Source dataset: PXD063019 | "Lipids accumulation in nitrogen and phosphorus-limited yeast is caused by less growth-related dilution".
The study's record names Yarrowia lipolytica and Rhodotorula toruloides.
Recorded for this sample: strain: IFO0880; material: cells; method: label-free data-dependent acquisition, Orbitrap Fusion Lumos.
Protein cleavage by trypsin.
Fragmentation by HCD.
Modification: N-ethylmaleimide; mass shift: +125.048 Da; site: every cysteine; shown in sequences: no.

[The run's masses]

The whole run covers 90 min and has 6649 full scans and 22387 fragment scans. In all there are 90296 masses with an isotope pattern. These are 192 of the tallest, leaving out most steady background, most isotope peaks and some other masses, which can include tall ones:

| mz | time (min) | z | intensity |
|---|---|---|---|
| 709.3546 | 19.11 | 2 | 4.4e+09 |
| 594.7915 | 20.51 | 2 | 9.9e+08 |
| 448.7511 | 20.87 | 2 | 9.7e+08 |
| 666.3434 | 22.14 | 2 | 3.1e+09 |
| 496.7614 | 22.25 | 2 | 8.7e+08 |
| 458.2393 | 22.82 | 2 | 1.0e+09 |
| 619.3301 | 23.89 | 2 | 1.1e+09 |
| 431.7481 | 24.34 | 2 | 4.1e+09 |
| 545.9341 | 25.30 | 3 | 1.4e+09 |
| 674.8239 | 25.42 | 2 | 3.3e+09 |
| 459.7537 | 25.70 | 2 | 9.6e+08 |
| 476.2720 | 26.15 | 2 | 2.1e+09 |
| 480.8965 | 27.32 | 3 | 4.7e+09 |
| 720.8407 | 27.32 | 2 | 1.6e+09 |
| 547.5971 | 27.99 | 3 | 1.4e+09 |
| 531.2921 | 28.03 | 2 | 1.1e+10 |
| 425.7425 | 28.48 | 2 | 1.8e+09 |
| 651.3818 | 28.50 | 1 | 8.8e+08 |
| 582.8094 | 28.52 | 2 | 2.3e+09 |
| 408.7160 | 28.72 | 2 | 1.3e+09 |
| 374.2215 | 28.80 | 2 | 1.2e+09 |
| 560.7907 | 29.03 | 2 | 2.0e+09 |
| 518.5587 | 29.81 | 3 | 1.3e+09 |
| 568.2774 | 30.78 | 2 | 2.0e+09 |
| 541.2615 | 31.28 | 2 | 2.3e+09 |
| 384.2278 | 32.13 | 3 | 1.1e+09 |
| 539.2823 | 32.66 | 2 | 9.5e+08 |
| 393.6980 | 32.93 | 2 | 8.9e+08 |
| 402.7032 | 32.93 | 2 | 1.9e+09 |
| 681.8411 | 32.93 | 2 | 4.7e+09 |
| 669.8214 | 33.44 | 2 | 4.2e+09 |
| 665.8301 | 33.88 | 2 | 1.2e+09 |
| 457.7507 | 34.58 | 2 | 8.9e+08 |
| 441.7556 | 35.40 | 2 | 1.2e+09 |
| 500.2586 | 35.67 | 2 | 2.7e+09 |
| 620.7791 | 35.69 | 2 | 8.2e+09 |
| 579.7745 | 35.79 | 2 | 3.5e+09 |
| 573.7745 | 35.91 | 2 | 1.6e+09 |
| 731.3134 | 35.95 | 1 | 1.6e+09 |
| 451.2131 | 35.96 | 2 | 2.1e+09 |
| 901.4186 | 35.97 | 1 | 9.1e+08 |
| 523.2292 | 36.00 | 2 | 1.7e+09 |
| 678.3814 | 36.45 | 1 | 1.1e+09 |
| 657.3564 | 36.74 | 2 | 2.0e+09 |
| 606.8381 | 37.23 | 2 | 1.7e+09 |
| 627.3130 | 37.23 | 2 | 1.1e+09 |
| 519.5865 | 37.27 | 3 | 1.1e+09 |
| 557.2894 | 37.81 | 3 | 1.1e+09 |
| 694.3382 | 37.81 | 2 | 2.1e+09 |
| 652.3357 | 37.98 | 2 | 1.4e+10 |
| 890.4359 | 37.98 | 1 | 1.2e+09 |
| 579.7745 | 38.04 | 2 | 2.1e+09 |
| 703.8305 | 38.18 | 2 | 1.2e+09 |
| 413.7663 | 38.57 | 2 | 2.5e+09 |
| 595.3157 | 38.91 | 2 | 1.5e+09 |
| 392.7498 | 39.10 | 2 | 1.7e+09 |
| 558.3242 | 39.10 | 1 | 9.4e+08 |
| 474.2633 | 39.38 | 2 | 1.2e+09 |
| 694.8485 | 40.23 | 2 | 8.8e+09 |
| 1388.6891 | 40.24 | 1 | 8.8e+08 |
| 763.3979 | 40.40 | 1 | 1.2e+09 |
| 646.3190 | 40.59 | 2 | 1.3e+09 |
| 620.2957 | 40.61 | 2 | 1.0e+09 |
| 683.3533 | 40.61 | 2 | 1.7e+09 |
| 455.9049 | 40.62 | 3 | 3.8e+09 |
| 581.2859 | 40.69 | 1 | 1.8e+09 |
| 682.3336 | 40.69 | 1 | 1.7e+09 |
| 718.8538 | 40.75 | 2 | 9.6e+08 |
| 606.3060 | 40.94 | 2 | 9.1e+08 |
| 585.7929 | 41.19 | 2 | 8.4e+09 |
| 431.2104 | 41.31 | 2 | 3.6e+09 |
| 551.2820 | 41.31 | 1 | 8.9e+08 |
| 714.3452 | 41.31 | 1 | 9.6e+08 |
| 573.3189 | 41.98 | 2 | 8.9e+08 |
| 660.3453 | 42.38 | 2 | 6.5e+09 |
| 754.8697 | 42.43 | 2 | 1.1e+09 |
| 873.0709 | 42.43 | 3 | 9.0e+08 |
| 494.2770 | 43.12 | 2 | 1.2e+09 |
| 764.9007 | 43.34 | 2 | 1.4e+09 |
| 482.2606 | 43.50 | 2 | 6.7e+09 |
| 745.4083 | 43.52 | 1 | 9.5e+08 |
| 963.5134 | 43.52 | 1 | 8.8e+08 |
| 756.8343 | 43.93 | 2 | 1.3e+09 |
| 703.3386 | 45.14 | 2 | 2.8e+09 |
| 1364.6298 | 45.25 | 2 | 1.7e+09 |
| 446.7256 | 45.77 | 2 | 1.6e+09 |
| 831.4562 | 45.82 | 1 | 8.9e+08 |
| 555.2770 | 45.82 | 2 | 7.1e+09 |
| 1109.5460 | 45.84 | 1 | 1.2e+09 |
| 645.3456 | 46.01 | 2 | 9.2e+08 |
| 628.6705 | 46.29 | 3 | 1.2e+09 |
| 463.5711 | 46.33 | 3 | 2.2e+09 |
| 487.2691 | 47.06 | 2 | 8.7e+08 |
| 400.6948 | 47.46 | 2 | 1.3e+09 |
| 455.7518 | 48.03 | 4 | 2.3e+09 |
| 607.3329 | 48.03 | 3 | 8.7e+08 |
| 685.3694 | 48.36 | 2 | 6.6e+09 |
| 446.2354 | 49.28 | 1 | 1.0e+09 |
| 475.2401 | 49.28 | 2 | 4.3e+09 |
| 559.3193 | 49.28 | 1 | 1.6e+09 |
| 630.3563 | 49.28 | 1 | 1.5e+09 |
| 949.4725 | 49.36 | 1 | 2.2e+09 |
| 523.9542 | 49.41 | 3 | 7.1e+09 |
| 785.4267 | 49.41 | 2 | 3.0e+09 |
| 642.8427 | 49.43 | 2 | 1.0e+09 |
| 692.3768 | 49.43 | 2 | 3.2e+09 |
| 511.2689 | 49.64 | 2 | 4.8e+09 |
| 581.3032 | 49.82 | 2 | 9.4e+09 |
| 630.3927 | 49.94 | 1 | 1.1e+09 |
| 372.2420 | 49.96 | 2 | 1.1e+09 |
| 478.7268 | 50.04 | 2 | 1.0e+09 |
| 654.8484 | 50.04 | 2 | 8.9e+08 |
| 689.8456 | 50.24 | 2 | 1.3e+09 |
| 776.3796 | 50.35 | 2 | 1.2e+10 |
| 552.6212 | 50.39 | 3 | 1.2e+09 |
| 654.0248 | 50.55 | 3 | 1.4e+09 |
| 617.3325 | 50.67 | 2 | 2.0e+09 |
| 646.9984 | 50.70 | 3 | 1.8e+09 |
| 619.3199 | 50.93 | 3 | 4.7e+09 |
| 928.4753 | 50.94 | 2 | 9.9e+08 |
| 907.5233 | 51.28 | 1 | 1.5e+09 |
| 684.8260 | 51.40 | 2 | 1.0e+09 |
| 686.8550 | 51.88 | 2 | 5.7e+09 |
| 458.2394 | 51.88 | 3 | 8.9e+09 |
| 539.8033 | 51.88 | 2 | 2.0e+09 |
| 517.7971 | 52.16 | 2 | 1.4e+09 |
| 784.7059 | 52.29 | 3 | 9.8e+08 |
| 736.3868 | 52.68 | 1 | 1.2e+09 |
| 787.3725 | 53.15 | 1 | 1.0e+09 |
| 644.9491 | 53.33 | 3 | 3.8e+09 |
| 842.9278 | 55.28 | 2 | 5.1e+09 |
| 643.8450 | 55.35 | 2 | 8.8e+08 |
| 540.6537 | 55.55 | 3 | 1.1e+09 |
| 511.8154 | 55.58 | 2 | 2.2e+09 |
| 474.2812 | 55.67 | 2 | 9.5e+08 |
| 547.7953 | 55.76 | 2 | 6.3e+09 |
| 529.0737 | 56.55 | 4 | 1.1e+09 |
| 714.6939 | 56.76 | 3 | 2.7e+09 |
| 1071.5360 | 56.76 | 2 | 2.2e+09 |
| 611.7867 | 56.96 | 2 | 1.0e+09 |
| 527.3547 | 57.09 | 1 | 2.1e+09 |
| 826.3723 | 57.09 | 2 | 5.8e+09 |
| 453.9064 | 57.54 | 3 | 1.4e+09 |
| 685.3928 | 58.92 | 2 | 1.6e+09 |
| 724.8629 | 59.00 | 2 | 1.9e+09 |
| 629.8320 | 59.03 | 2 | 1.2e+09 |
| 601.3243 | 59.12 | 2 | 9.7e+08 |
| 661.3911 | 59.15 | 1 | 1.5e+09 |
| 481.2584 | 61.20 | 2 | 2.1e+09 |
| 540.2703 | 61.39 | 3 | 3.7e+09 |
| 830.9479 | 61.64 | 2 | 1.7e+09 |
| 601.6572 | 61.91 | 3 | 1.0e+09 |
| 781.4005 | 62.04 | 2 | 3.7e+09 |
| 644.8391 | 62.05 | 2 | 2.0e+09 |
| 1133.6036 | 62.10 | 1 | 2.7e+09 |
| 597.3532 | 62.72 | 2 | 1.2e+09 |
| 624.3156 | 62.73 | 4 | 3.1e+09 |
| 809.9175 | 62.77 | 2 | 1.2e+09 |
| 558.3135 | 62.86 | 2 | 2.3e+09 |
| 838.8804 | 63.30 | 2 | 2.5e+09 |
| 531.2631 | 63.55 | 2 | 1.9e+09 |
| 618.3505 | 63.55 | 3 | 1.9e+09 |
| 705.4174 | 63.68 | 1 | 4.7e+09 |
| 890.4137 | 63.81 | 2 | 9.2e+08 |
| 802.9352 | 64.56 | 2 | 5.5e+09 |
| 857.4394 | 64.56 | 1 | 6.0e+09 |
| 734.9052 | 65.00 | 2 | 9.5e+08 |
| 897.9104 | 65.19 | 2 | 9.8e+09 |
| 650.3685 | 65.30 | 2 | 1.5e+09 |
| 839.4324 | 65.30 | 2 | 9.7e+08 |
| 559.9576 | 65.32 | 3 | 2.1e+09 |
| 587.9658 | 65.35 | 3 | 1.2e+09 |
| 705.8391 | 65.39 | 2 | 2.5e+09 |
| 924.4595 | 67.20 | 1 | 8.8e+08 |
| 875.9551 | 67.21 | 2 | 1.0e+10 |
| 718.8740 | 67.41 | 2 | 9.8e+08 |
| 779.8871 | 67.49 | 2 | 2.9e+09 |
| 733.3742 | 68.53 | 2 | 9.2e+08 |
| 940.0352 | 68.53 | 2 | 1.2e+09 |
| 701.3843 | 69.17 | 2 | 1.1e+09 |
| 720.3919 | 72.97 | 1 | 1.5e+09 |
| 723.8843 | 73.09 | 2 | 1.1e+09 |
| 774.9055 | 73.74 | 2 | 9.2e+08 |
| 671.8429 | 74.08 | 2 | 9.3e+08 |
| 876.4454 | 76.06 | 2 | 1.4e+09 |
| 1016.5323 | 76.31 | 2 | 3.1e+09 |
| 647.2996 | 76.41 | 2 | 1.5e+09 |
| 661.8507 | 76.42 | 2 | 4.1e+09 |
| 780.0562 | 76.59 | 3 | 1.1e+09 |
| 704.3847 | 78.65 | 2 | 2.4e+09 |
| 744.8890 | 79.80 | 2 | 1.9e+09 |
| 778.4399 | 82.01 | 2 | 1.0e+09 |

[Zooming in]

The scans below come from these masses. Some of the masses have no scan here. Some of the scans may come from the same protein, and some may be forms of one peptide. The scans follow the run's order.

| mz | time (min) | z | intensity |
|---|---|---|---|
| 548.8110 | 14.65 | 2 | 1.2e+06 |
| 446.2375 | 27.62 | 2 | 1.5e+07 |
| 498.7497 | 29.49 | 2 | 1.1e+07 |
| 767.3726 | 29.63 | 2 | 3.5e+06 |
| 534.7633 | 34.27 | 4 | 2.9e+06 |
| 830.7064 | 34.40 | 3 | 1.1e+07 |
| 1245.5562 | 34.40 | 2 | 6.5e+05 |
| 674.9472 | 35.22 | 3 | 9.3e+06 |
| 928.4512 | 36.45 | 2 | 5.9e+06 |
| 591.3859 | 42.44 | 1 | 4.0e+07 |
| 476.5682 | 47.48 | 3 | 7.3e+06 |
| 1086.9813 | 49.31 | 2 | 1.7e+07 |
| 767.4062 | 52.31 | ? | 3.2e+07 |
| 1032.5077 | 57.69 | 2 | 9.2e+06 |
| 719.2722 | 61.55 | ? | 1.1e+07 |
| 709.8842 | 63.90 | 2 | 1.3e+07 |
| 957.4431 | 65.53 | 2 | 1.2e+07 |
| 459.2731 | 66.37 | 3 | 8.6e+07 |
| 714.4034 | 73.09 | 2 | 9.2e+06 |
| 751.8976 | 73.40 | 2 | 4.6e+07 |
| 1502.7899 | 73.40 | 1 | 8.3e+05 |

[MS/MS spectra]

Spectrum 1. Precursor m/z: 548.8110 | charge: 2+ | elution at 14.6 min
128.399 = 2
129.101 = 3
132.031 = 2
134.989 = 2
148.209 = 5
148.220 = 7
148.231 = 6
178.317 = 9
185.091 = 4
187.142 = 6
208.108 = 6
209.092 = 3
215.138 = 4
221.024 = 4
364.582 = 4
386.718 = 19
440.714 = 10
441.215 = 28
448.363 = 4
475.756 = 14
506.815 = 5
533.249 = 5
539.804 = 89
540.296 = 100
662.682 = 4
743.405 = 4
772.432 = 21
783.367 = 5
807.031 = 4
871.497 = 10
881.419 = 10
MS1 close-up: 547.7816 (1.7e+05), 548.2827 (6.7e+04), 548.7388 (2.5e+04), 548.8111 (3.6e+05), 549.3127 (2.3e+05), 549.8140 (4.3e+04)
Proposed peptide: no peptide assigned

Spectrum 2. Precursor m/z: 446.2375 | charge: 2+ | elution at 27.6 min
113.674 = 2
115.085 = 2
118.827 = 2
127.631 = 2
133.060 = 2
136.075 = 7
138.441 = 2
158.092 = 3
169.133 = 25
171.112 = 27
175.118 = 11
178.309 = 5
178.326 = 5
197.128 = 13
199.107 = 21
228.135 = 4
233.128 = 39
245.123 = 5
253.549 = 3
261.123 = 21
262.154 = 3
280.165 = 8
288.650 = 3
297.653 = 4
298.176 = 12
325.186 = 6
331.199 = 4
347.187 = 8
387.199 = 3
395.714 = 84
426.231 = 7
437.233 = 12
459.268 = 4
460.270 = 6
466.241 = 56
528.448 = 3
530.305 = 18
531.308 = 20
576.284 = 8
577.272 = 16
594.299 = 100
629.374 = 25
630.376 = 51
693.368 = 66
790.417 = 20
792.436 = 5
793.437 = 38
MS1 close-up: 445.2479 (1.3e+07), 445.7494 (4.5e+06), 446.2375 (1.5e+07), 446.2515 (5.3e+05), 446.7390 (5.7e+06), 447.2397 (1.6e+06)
Proposed peptide: TPVQGFSR
Confidence in the match: firm, 99%
Close rivals: none
From: a variant or close relative of BY PROTMAP: gi|342319140|gb|EGU11091.1| putative Clathrin-coated vesicle protein [Rhodotorula glutinis ATCC 204091] (FGENESH: predicted gene_3.5, A0A0K3C9Z6)
Peaks accounted for:
- y1-17, 158.092
- internal PV-28, 169.133
- a2, 171.112
- y1, 175.118
- internal PV, 197.128
- b2, 199.107
- internal VQ, 228.135
- y2-17, 245.123
- y2, 262.154
- b3-18, 280.165
- y5-18^2, 288.650
- y5^2, 297.653
- b3, 298.176
- internal PVQ, 325.186
- y6^2, 347.187
- y7-17^2, 387.199
- y7^2, 395.714
- b4, 426.231
- precursor-18^2, 437.233
- y4, 466.241
- y5-18, 576.284
- y5-17, 577.272
- y5, 594.299
- y6, 693.368
- y7, 790.417

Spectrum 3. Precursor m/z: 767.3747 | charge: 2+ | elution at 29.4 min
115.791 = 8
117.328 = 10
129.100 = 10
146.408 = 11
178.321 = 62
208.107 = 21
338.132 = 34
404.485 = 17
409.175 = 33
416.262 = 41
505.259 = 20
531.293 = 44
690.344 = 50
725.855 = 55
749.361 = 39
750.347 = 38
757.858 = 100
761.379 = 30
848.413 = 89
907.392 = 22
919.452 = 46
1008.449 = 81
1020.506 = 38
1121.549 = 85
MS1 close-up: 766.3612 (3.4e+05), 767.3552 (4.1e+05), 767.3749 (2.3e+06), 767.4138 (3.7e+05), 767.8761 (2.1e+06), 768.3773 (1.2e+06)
Proposed peptide: IGGGGATTASAGGAAGMAR
Confidence in the match: good, 90%
Close rivals: none
From: protein-tyrosine-phosphatase (FGENESH: predicted gene_5.616, A0A0K3CFA7)
Peaks accounted for:
- y5, 505.259
- y8, 690.344
- y9, 761.379
- y10, 848.413
- y11, 919.452
- y12, 1020.506
- y13, 1121.549

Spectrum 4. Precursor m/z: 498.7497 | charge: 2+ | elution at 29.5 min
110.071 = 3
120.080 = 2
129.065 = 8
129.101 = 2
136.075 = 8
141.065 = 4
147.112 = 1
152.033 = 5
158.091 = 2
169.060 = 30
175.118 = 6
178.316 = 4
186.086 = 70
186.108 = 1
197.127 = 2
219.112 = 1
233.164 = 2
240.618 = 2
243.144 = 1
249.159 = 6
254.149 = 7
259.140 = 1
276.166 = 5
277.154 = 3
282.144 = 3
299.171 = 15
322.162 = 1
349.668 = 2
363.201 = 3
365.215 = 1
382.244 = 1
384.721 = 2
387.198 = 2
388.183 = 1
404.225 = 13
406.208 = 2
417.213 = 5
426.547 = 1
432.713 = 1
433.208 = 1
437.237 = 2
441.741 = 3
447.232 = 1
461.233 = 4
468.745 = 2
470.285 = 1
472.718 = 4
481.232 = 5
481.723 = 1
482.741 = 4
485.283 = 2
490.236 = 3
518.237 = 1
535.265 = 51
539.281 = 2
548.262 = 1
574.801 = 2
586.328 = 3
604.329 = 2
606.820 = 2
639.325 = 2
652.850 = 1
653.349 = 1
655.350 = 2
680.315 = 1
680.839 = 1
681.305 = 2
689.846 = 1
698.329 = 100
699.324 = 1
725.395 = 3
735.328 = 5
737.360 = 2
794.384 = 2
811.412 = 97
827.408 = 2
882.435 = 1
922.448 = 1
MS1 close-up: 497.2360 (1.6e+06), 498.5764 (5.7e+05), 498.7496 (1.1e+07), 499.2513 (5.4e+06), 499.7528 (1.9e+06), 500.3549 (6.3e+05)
Proposed peptide: GQLYMQTR
Confidence in the match: firm, 99%
Close rivals: none
From: DNA replication licensing factor MCM7 (FGENESH: predicted gene_7.214, A0A0K3CGA6)
Peaks accounted for:
- imm Y, 136.075
- a2, 158.091
- b2-17, 169.060
- y1, 175.118
- b2, 186.086
- internal LY-28, 249.159
- y2-17, 259.140
- y2, 276.166
- internal LY, 277.154
- b3-17, 282.144
- b3, 299.171
- y5^2, 349.668
- y3-17, 387.198
- y3, 404.225
- y6^2, 406.208
- y7-18^2, 461.233
- precursor-17^2, 490.236
- y4-17, 518.237
- y4, 535.265
- y5-18, 680.315
- y5-17, 681.305
- y5, 698.329
- y6-17, 794.384
- y6, 811.412
- y7-17, 922.448

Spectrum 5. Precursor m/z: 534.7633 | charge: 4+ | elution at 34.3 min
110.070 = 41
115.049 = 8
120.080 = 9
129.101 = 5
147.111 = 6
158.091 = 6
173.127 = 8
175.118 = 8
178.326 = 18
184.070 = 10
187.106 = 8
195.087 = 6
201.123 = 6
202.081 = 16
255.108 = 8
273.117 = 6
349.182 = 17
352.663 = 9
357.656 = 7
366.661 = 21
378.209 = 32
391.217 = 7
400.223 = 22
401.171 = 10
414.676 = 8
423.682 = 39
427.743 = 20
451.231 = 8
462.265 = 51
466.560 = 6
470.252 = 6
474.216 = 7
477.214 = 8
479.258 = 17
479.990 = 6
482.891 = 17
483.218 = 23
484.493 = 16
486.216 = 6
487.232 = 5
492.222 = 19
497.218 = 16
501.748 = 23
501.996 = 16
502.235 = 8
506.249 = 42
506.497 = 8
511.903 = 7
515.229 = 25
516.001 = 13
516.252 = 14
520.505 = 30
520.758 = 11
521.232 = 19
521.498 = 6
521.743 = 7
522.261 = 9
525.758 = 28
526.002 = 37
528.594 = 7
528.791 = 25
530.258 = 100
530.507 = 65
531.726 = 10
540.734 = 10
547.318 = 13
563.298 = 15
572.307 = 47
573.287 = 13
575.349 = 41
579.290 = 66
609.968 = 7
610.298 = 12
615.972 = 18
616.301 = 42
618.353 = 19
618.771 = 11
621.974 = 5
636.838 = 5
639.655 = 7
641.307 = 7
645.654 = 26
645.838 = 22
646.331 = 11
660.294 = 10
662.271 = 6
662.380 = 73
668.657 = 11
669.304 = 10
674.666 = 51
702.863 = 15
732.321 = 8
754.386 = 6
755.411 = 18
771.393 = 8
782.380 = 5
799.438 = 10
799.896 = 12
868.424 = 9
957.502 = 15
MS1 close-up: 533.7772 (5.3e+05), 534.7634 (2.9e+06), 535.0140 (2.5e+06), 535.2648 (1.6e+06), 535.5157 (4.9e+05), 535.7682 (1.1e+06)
Proposed peptide: GGSAQHGHNFSVGTHSLLSSR
Confidence in the match: firm, 99%
Close rivals: none
From: BY PROTMAP: gi|472583341|gb|EMS20984.1| ribonuclease III [Rhodosporidium toruloides NP11] gi|647401870|emb|CDR48225.1| RHTO0S16e03950g1_1 [Rhodosporidium toruloides] (FGENESH: predicted gene_2.170, A0A0K3C9D9)
Peaks accounted for:
- imm H, 110.070
- b2, 115.049
- imm F, 120.080
- y1-17, 158.091
- internal SL-28, 173.127
- y1, 175.118
- b3-18, 184.070
- internal SV, 187.106
- internal HG, 195.087
- internal SL, 201.123
- b3, 202.081
- b4-18, 255.108
- b4, 273.117
- y3, 349.182
- b8-18^2, 357.656
- b8^2, 366.661
- y7-18^2, 391.217
- y7^2, 400.223
- b5, 401.171
- b9-18^2, 414.676
- b9^2, 423.682
- y4, 462.265
- y9-18^2, 470.252
- y9^2, 479.258
- y18^4, 484.493
- b15^3, 492.222
- b10^2, 497.218
- y19^4, 506.249
- y19^4 M+1, 506.497
- y20^4, 520.505
- y20^4 M+1, 520.758
- b16^3, 521.232
- y10^2, 528.791
- precursor-18^4, 530.258
- precursor-17^4, 530.507
- b11-18^2, 531.726
- b11^2, 540.734
- y11-18^2, 563.298
- y11^2, 572.307
- y5, 575.349
- y16^3, 579.290
- b13^2, 618.771
- y17^3, 621.974
- y12-18^2, 636.838
- y18^3, 645.654
- y12^2, 645.838
- b14-18^2, 660.294
- y6, 662.380
- b14^2, 669.304
- y19^3, 674.666
- y13^2, 702.863
- b8, 732.321
- y14^2, 771.393
- y7, 799.438
- y15^2, 799.896
- y16^2, 868.424
- y9, 957.502

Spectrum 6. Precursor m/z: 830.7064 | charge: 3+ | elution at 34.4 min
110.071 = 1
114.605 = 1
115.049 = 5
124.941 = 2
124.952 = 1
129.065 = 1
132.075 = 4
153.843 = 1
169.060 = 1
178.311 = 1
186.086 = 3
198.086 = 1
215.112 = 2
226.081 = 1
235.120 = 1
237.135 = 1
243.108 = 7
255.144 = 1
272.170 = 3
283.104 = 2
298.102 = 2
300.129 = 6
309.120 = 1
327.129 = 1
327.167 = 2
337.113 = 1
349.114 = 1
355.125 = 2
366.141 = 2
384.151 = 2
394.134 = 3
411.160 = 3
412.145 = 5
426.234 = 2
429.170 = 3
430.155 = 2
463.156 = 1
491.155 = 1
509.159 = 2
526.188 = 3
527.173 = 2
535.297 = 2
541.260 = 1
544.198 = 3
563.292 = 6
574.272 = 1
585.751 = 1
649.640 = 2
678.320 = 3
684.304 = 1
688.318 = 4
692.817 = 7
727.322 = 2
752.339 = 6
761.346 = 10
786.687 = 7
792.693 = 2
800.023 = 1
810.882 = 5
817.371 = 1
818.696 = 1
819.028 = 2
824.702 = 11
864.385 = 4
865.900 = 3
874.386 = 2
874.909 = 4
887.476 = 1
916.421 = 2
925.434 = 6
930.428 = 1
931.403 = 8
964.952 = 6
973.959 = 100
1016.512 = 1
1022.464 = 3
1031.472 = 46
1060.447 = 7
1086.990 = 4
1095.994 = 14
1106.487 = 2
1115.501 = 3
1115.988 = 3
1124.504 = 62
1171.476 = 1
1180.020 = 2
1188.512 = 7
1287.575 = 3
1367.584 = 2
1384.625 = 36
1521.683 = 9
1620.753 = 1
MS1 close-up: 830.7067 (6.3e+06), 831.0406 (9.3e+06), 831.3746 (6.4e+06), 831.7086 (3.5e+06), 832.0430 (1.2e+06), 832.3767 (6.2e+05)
Proposed peptide: GGQGEDPTQVHPVQEGGENNGMPR
Confidence in the match: firm, 99%
Close rivals: none
From: SRF-type transcription factor RlmA (AAT19DRAFT_12203, A0A2T0AFK9)
Peaks accounted for:
- imm H, 110.071
- b2, 115.049
- internal GQ, 186.086
- a3, 215.112
- b3-17, 226.081
- internal HP, 235.120
- internal VH, 237.135
- b3, 243.108
- y2-17, 255.144
- y2, 272.170
- b4-17, 283.104
- b4, 300.129
- internal PTQ, 327.167
- b5-18, 411.160
- b5-17, 412.145
- internal PTQV, 426.234
- b5, 429.170
- internal QGED, 430.155
- b6-18, 526.188
- b6-17, 527.173
- b6, 544.198
- internal PTQVH, 563.292
- y5, 574.272
- y11-18^2, 585.751
- y13-17^2, 684.304
- y6, 688.318
- y13^2, 692.817
- y14-18^2, 752.339
- y14^2, 761.346
- y22^3, 792.693
- y15^2, 810.882
- precursor-18^3, 824.702
- y16-18^2, 865.900
- y8, 874.386
- y16^2, 874.909
- y17-18^2, 916.421
- y17^2, 925.434
- y9, 931.403
- y18-18^2, 964.952
- y18^2, 973.959
- y19-18^2, 1022.464
- y19^2, 1031.472
- y10, 1060.447
- y20-18^2, 1086.990
- y20^2, 1095.994
- b11, 1106.487
- y21-18^2, 1115.501
- y21-17^2, 1115.988
- y21^2, 1124.504
- y11-17, 1171.476
- y22-17^2, 1180.020
- y11, 1188.512
- y12, 1287.575
- y13, 1384.625
- y14, 1521.683
- y15, 1620.753

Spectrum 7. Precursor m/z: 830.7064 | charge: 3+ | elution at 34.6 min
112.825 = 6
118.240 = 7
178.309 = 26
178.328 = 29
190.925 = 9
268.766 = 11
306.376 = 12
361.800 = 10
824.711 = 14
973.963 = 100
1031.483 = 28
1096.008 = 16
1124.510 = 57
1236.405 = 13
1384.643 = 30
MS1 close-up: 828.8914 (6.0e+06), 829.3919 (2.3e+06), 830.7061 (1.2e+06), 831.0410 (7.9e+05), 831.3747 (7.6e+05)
The same precursor as scan 6 and at about the same time. Shared peaks include that scan's y13, y18^2, y19^2, y20^2 and y21^2.
Proposed peptide: GGQGEDPTQVHPVQEGGENNGMPR
Confidence in the match: tentative, 60%
Close rivals: none
From: SRF-type transcription factor RlmA (AAT19DRAFT_12203, A0A2T0AFK9), if the peptide is right
Peaks accounted for:
- precursor-18^3, 824.711
- y18^2, 973.963
- y19^2, 1031.483
- y20^2, 1096.008
- y21^2, 1124.510
- y13, 1384.643

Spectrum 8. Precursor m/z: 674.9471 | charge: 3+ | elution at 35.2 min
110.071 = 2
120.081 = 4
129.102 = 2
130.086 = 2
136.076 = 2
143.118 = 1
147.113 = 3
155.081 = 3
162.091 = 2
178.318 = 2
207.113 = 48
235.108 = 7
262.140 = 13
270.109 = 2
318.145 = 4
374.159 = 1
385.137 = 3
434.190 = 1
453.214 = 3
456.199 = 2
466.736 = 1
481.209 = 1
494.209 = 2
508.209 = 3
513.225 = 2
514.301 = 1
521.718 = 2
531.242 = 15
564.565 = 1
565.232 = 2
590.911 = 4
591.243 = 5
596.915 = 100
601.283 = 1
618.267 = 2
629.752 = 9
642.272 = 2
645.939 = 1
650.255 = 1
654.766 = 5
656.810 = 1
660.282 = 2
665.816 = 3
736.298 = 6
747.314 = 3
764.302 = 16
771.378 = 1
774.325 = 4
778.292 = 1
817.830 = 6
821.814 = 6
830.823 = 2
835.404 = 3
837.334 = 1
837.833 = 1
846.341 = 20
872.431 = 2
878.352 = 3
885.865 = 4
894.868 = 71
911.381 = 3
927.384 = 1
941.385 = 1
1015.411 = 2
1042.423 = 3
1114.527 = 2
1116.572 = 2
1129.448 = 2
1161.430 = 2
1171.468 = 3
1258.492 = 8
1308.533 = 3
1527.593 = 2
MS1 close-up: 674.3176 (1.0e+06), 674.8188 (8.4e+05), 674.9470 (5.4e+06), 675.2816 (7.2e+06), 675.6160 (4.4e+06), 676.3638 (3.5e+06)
Proposed peptide: SFPGYYHEMHNEPGDDK
Confidence in the match: firm, 99%
Close rivals: none
From: Alpha/Beta hydrolase fold (FGENESH: predicted gene_11.33, A0A0K3CR43)
Peaks accounted for:
- imm H, 110.071
- imm F, 120.081
- y1-18, 129.102
- y1-17, 130.086
- imm Y, 136.076
- y1, 147.113
- internal PG, 155.081
- a2, 207.113
- b2, 235.108
- y2, 262.140
- internal PGD, 270.109
- internal PGY, 318.145
- internal PGDD, 385.137
- y4, 434.190
- y8^2, 456.199
- internal PGYY, 481.209
- y5-18, 513.225
- y9^2, 521.718
- y5, 531.242
- y14^3, 564.565
- y15^3, 596.915
- internal PGYYH, 618.267
- y6-18, 642.272
- y16^3, 645.939
- y11^2, 654.766
- y6, 660.282
- y12^2, 736.298
- internal PGYYHE, 747.314
- y7, 774.325
- y13^2, 817.830
- y14-18^2, 837.334
- y14-17^2, 837.833
- y14^2, 846.341
- y15-18^2, 885.865
- y15^2, 894.868
- y8, 911.381
- y9, 1042.423
- y10, 1171.468
- y11, 1308.533

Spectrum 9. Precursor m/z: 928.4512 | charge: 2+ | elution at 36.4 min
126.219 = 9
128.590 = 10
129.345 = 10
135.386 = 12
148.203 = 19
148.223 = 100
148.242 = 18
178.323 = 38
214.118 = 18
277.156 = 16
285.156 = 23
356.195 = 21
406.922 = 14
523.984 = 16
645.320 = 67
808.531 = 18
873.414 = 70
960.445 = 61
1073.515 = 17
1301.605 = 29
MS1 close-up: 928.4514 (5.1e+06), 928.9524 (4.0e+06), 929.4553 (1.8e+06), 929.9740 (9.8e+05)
Proposed peptide: AAAAAAQNNLSPMPASNEK
Confidence in the match: good, 90%
Close rivals: none
From: BY PROTMAP: gi|472583341|gb|EMS20984.1| ribonuclease III [Rhodosporidium toruloides NP11] gi|647401870|emb|CDR48225.1| RHTO0S16e03950g1_1 [Rhodosporidium toruloides] (FGENESH: predicted gene_2.170, A0A0K3C9D9)
Peaks accounted for:
- b3, 214.118
- b4, 285.156
- b5, 356.195
- y6, 645.320
- y8, 873.414
- y9, 960.445
- y10, 1073.515
- y12, 1301.605

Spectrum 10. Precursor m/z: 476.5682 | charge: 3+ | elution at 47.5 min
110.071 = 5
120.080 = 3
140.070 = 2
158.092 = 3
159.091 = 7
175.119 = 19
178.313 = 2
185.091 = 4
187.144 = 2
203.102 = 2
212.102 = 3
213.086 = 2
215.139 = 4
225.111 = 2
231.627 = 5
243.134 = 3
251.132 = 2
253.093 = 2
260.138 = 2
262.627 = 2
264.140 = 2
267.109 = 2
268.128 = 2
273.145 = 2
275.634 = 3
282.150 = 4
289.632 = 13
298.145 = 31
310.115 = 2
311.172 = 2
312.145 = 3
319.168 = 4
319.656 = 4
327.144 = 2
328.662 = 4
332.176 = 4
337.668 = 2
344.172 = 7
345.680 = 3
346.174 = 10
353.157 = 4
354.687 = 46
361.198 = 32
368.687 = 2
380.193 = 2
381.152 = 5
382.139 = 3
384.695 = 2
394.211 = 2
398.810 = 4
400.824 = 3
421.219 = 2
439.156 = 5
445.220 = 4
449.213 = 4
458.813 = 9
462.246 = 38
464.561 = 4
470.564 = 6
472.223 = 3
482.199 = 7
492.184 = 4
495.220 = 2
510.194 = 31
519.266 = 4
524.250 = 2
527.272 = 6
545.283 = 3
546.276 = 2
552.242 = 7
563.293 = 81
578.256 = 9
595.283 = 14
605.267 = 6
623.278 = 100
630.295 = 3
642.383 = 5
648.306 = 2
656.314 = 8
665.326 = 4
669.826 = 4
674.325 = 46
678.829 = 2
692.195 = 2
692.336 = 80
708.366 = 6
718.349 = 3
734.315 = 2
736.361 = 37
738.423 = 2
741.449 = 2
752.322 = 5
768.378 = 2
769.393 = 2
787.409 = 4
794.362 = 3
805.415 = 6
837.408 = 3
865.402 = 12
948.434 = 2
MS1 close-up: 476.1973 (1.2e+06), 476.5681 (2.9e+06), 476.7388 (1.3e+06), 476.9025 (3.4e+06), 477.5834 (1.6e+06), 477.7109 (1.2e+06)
Proposed peptide: AGDHELIETTWR
Confidence in the match: firm, 99%
Close rivals: none
From: Proteophosphoglycan ppg4 (AAT19DRAFT_16748, A0A2T0A476)
Peaks accounted for:
- imm H, 110.071
- y1-17, 158.092
- imm W, 159.091
- y1, 175.119
- internal TT-18, 185.091
- internal TT, 203.102
- internal EL-28, 215.139
- y3^2, 231.627
- internal EL, 243.134
- internal DH, 253.093
- internal HE, 267.109
- y4-18^2, 273.145
- y4^2, 282.150
- internal GDH, 310.115
- b6^2, 312.145
- y5-18^2, 337.668
- y2-17, 344.172
- a4, 353.157
- y2, 361.198
- b7^2, 368.687
- internal HEL, 380.193
- b4, 381.152
- internal DHE, 382.139
- y6-18^2, 394.211
- internal GDHE, 439.156
- y3-17, 445.220
- y3, 462.246
- precursor-18^3, 470.564
- a5, 482.199
- b5-18, 492.184
- internal DHEL, 495.220
- b5, 510.194
- y4-18, 545.283
- y4, 563.293
- a6, 595.283
- b6-18, 605.267
- b6, 623.278
- y11-18^2, 669.826
- y5-18, 674.325
- y11^2, 678.829
- y5, 692.336
- a7, 708.366
- b7-18, 718.349
- b7, 736.361
- y6-18, 787.409
- y6, 805.415
- a8, 837.408
- b8, 865.402
- b9-18, 948.434

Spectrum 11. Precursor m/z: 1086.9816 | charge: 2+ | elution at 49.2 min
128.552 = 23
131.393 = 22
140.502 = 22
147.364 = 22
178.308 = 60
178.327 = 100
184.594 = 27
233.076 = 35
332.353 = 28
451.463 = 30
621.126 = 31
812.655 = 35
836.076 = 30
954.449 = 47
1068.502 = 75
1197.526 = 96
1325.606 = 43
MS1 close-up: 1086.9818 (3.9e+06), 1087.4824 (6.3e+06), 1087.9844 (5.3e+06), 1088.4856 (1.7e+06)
Proposed peptide: EVFEQSQQGDASSWQQYR
Confidence in the match: tentative, 60%
Close rivals: none
From: Proteophosphoglycan ppg4 (AAT19DRAFT_16748, A0A2T0A476), if the peptide is right
Peaks accounted for:
- y7, 954.449
- y10, 1197.526
- y11, 1325.606

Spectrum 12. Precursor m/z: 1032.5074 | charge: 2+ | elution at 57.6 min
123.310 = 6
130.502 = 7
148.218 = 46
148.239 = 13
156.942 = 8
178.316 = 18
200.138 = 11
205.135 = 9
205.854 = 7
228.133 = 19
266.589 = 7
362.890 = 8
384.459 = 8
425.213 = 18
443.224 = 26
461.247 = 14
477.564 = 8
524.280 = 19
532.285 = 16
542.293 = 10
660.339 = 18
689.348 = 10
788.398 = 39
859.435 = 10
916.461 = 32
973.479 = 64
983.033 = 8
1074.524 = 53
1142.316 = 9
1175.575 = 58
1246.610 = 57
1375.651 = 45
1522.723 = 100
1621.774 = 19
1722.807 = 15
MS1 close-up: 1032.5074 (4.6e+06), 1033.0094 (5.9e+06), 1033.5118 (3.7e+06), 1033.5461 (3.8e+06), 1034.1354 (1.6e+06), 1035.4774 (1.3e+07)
Proposed peptide: NLNTVFEATTGGAGAGAAGQTR
Confidence in the match: firm, 99%
Close rivals: none
From: protein-tyrosine-phosphatase (FGENESH: predicted gene_5.616, A0A0K3CFA7)
Peaks accounted for:
- a2, 200.138
- b2, 228.133
- b4-18, 425.213
- b4, 443.224
- y4, 461.247
- b5-18, 524.280
- y5, 532.285
- b5, 542.293
- y7, 660.339
- y9, 788.398
- y10, 859.435
- y11, 916.461
- y12, 973.479
- y13, 1074.524
- y14, 1175.575
- y15, 1246.610
- y16, 1375.651
- y17, 1522.723
- y18, 1621.774

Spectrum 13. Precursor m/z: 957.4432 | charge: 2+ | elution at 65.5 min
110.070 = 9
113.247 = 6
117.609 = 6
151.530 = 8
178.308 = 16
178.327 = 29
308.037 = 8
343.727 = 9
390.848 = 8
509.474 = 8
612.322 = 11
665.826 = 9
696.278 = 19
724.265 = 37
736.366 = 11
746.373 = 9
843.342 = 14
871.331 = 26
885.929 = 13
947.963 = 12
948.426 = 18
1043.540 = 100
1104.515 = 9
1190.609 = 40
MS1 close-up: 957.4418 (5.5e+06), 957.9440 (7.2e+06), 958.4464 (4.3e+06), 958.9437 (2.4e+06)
Proposed peptide: CDVSGHFPSLSPTAGTGR
Confidence in the match: tentative, 60%
Close rivals: none
From: P-type Cu(+) transporter (FGENESH: predicted gene_7.222, A0A0K3CLA1), if the peptide is right
Peaks accounted for:
- imm H, 110.070
- b6, 724.265
- y15^2, 736.366
- y8, 746.373
- a7, 843.342
- b7, 871.331
- precursor-18^2, 948.426
- y11, 1043.540
- y12, 1190.609

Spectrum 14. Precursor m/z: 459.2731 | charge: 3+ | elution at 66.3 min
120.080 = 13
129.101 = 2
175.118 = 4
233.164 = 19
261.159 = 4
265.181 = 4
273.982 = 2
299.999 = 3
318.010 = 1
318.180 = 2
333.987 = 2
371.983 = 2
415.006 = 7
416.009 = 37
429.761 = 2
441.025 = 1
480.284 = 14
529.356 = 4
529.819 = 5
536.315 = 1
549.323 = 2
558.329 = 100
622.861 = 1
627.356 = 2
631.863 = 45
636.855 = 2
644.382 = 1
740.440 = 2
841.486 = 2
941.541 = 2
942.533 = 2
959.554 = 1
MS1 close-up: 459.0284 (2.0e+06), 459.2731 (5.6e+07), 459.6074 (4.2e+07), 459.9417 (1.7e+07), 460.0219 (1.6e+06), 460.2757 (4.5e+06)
Proposed peptide: IFRTTSAP(ox)VIVR
Confidence in the match: speculative, 35%
Close rivals: none
From: BY PROTMAP: gi|342319140|gb|EGU11091.1| putative Clathrin-coated vesicle protein [Rhodotorula glutinis ATCC 204091] (FGENESH: predicted gene_3.5, A0A0K3C9Z6), if the peptide is right
Peaks accounted for:
- imm F, 120.080
- y1, 175.118
- a2, 233.164
- b2, 261.159
- y8^2, 429.761
- y9^2, 480.284
- y10-18^2, 549.323
- y10^2, 558.329
- y11-18^2, 622.861
- y11^2, 631.863
- y7-17, 740.440
- y8-17, 841.486
- y9-18, 941.541
- y9-17, 942.533
- y9, 959.554

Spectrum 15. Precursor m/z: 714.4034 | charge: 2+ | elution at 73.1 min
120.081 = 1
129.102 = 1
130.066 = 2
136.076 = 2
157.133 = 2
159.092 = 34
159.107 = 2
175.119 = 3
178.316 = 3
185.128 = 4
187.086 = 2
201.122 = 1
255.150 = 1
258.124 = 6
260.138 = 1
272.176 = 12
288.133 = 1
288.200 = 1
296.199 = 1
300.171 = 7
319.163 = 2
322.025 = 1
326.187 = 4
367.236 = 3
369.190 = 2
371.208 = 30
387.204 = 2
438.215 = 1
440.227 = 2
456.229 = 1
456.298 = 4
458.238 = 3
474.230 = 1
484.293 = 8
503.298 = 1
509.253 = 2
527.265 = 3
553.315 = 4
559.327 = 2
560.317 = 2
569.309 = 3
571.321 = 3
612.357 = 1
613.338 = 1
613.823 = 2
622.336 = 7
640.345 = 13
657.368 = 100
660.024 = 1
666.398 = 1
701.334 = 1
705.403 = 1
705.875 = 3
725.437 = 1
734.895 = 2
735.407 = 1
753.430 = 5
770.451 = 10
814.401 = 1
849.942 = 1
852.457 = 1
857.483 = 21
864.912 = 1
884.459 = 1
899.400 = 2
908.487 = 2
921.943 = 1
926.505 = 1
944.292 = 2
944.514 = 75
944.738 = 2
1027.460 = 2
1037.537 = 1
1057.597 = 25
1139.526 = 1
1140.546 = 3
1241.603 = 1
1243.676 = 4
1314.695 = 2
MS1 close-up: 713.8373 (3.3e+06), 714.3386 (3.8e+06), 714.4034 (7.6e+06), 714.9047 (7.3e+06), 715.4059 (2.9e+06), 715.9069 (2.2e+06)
Proposed peptide: IAWISSIPGSQIR
Confidence in the match: firm, 99%
Close rivals: none
From: Capsular related protein, Esterase, SGNH hydrolase-type domain containing (FGENESH: predicted gene_1.804, A0A0K3C7W3)
Peaks accounted for:
- a2, 157.133
- imm W, 159.092
- y1, 175.119
- b2, 185.128
- internal IS, 201.122
- internal AW, 258.124
- internal WI-28, 272.176
- y2, 288.200
- internal WI, 300.171
- internal WIS-18, 369.190
- b3, 371.208
- internal WIS, 387.204
- a4, 456.298
- internal AWIS, 458.238
- b4, 484.293
- y4, 503.298
- b5-18, 553.315
- y5, 560.317
- b5, 571.321
- y11-18^2, 613.338
- y11-17^2, 613.823
- y11^2, 622.336
- b6-18, 640.345
- y6, 657.368
- precursor-18^2, 705.403
- b7-18, 753.430
- y7, 770.451
- y8, 857.483
- y9-18, 926.505
- y9, 944.514
- y10, 1057.597
- y11, 1243.676

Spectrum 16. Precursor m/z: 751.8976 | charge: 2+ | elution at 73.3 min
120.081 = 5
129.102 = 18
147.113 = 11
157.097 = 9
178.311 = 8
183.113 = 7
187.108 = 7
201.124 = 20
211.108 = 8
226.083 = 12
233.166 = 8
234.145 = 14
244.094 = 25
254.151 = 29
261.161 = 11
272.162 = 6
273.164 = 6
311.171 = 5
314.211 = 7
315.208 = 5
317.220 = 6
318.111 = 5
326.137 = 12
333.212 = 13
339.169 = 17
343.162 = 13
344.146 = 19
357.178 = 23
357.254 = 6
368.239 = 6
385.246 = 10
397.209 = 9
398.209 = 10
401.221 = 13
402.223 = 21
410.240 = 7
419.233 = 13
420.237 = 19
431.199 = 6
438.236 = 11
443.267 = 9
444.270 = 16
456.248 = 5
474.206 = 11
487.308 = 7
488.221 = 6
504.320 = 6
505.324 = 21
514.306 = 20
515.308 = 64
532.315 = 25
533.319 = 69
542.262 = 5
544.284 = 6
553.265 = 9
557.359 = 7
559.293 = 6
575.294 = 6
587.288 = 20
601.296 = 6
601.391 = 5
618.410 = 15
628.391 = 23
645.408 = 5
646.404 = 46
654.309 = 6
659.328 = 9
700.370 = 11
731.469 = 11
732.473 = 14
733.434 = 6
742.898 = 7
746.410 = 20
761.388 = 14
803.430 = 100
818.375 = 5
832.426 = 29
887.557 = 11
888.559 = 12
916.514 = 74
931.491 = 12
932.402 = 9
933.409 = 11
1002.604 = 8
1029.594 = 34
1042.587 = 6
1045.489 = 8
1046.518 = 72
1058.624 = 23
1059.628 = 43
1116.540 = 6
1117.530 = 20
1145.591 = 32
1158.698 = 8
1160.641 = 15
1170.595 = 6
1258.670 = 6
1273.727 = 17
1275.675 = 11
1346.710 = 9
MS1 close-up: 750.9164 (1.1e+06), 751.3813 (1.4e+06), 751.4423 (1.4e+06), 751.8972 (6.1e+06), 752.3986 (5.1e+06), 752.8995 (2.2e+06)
Proposed peptide: GVADMLLGGEQVVSK
Confidence in the match: firm, 99%
Close rivals: none
From: Alpha/Beta hydrolase fold (FGENESH: predicted gene_11.33, A0A0K3CR43)
Peaks accounted for:
- a2, 129.102
- y1, 147.113
- b2, 157.097
- internal GGE-18, 226.083
- y2, 234.145
- internal GGE, 244.094
- y3-18, 315.208
- internal ADM, 318.111
- y3, 333.212
- internal EQV-18, 339.169
- b4, 343.162
- internal EQV, 357.178
- y8^2, 402.223
- internal ADML, 431.199
- internal EQVV, 456.248
- b5, 474.206
- y10^2, 515.308
- a6, 559.293
- b6, 587.288
- b7, 700.370
- precursor-18^2, 742.898
- y7, 746.410
- y8, 803.430
- y9, 916.514
- y10, 1029.594
- y11, 1160.641
- b12, 1170.595
- y12, 1275.675
- y13, 1346.710

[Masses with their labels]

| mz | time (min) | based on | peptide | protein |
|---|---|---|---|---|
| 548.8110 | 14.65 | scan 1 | unassigned | - |
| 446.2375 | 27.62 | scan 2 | TPVQGFSR | a variant or close relative of BY PROTMAP: gi|342319140|gb|EGU11091.1| putative Clathrin-coated vesicle protein [Rhodotorula glutinis ATCC 204091] (A0A0K3C9Z6) |
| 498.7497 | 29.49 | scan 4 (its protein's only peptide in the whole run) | GQLYMQTR | DNA replication licensing factor MCM7 (A0A0K3CGA6) (rests on one peptide) |
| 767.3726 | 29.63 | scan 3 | IGGGGATTASAGGAAGMAR | protein-tyrosine-phosphatase (A0A0K3CFA7) |
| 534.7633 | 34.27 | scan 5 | GGSAQHGHNFSVGTHSLLSSR | BY PROTMAP: gi|472583341|gb|EMS20984.1| ribonuclease III [Rhodosporidium toruloides NP11] gi|647401870|emb|CDR48225.1| RHTO0S16e03950g1_1 [Rhodosporidium toruloides] (A0A0K3C9D9) |
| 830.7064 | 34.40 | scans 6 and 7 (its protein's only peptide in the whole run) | GGQGEDPTQVHPVQEGGENNGMPR | SRF-type transcription factor RlmA (A0A2T0AFK9) (rests on one peptide) |
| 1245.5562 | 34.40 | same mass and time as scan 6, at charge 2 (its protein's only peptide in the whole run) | GGQGEDPTQVHPVQEGGENNGMPR | SRF-type transcription factor RlmA (A0A2T0AFK9) (rests on one peptide) |
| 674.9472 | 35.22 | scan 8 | SFPGYYHEMHNEPGDDK | Alpha/Beta hydrolase fold (A0A0K3CR43) |
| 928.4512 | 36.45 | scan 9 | AAAAAAQNNLSPMPASNEK | BY PROTMAP: gi|472583341|gb|EMS20984.1| ribonuclease III [Rhodosporidium toruloides NP11] gi|647401870|emb|CDR48225.1| RHTO0S16e03950g1_1 [Rhodosporidium toruloides] (A0A0K3C9D9) |
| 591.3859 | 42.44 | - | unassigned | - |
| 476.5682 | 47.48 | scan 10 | AGDHELIETTWR | Proteophosphoglycan ppg4 (A0A2T0A476) |
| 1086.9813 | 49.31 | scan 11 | EVFEQSQQGDASSWQQYR (uncertain) | Proteophosphoglycan ppg4 (A0A2T0A476), if the peptide is right |
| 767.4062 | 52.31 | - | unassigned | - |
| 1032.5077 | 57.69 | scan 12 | NLNTVFEATTGGAGAGAAGQTR | protein-tyrosine-phosphatase (A0A0K3CFA7) |
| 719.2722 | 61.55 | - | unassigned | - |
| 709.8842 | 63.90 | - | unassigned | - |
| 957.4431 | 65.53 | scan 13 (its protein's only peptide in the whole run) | CDVSGHFPSLSPTAGTGR (uncertain) | P-type Cu(+) transporter (A0A0K3CLA1), if the peptide is right (rests on one peptide) |
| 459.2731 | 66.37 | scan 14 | IFRTTSAP(ox)VIVR (only a guess) | BY PROTMAP: gi|342319140|gb|EGU11091.1| putative Clathrin-coated vesicle protein [Rhodotorula glutinis ATCC 204091] (A0A0K3C9Z6), if the peptide is right |
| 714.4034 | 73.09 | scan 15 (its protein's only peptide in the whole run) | IAWISSIPGSQIR | Capsular related protein, Esterase, SGNH hydrolase-type domain containing (A0A0K3C7W3) (rests on one peptide) |
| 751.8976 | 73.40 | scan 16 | GVADMLLGGEQVVSK | Alpha/Beta hydrolase fold (A0A0K3CR43) |
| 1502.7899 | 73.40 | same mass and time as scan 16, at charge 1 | GVADMLLGGEQVVSK | Alpha/Beta hydrolase fold (A0A0K3CR43) |

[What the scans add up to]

- Scans 3 and 12: 2 peptides of protein-tyrosine-phosphatase (FGENESH: predicted gene_5.616, A0A0K3CFA7). These scans cover residues 674-692 and 698-719 of its 823 residues.
- Scans 5 and 9: 2 peptides of BY PROTMAP: gi|472583341|gb|EMS20984.1| ribonuclease III [Rhodosporidium toruloides NP11] gi|647401870|emb|CDR48225.1| RHTO0S16e03950g1_1 [Rhodosporidium toruloides] (FGENESH: predicted gene_2.170, A0A0K3C9D9). These scans cover residues 189-209 and 520-538 of its 540 residues.
- Scans 8 and 16: 2 peptides of Alpha/Beta hydrolase fold (FGENESH: predicted gene_11.33, A0A0K3CR43). These scans cover residues 205-219 and 265-281 of its 369 residues.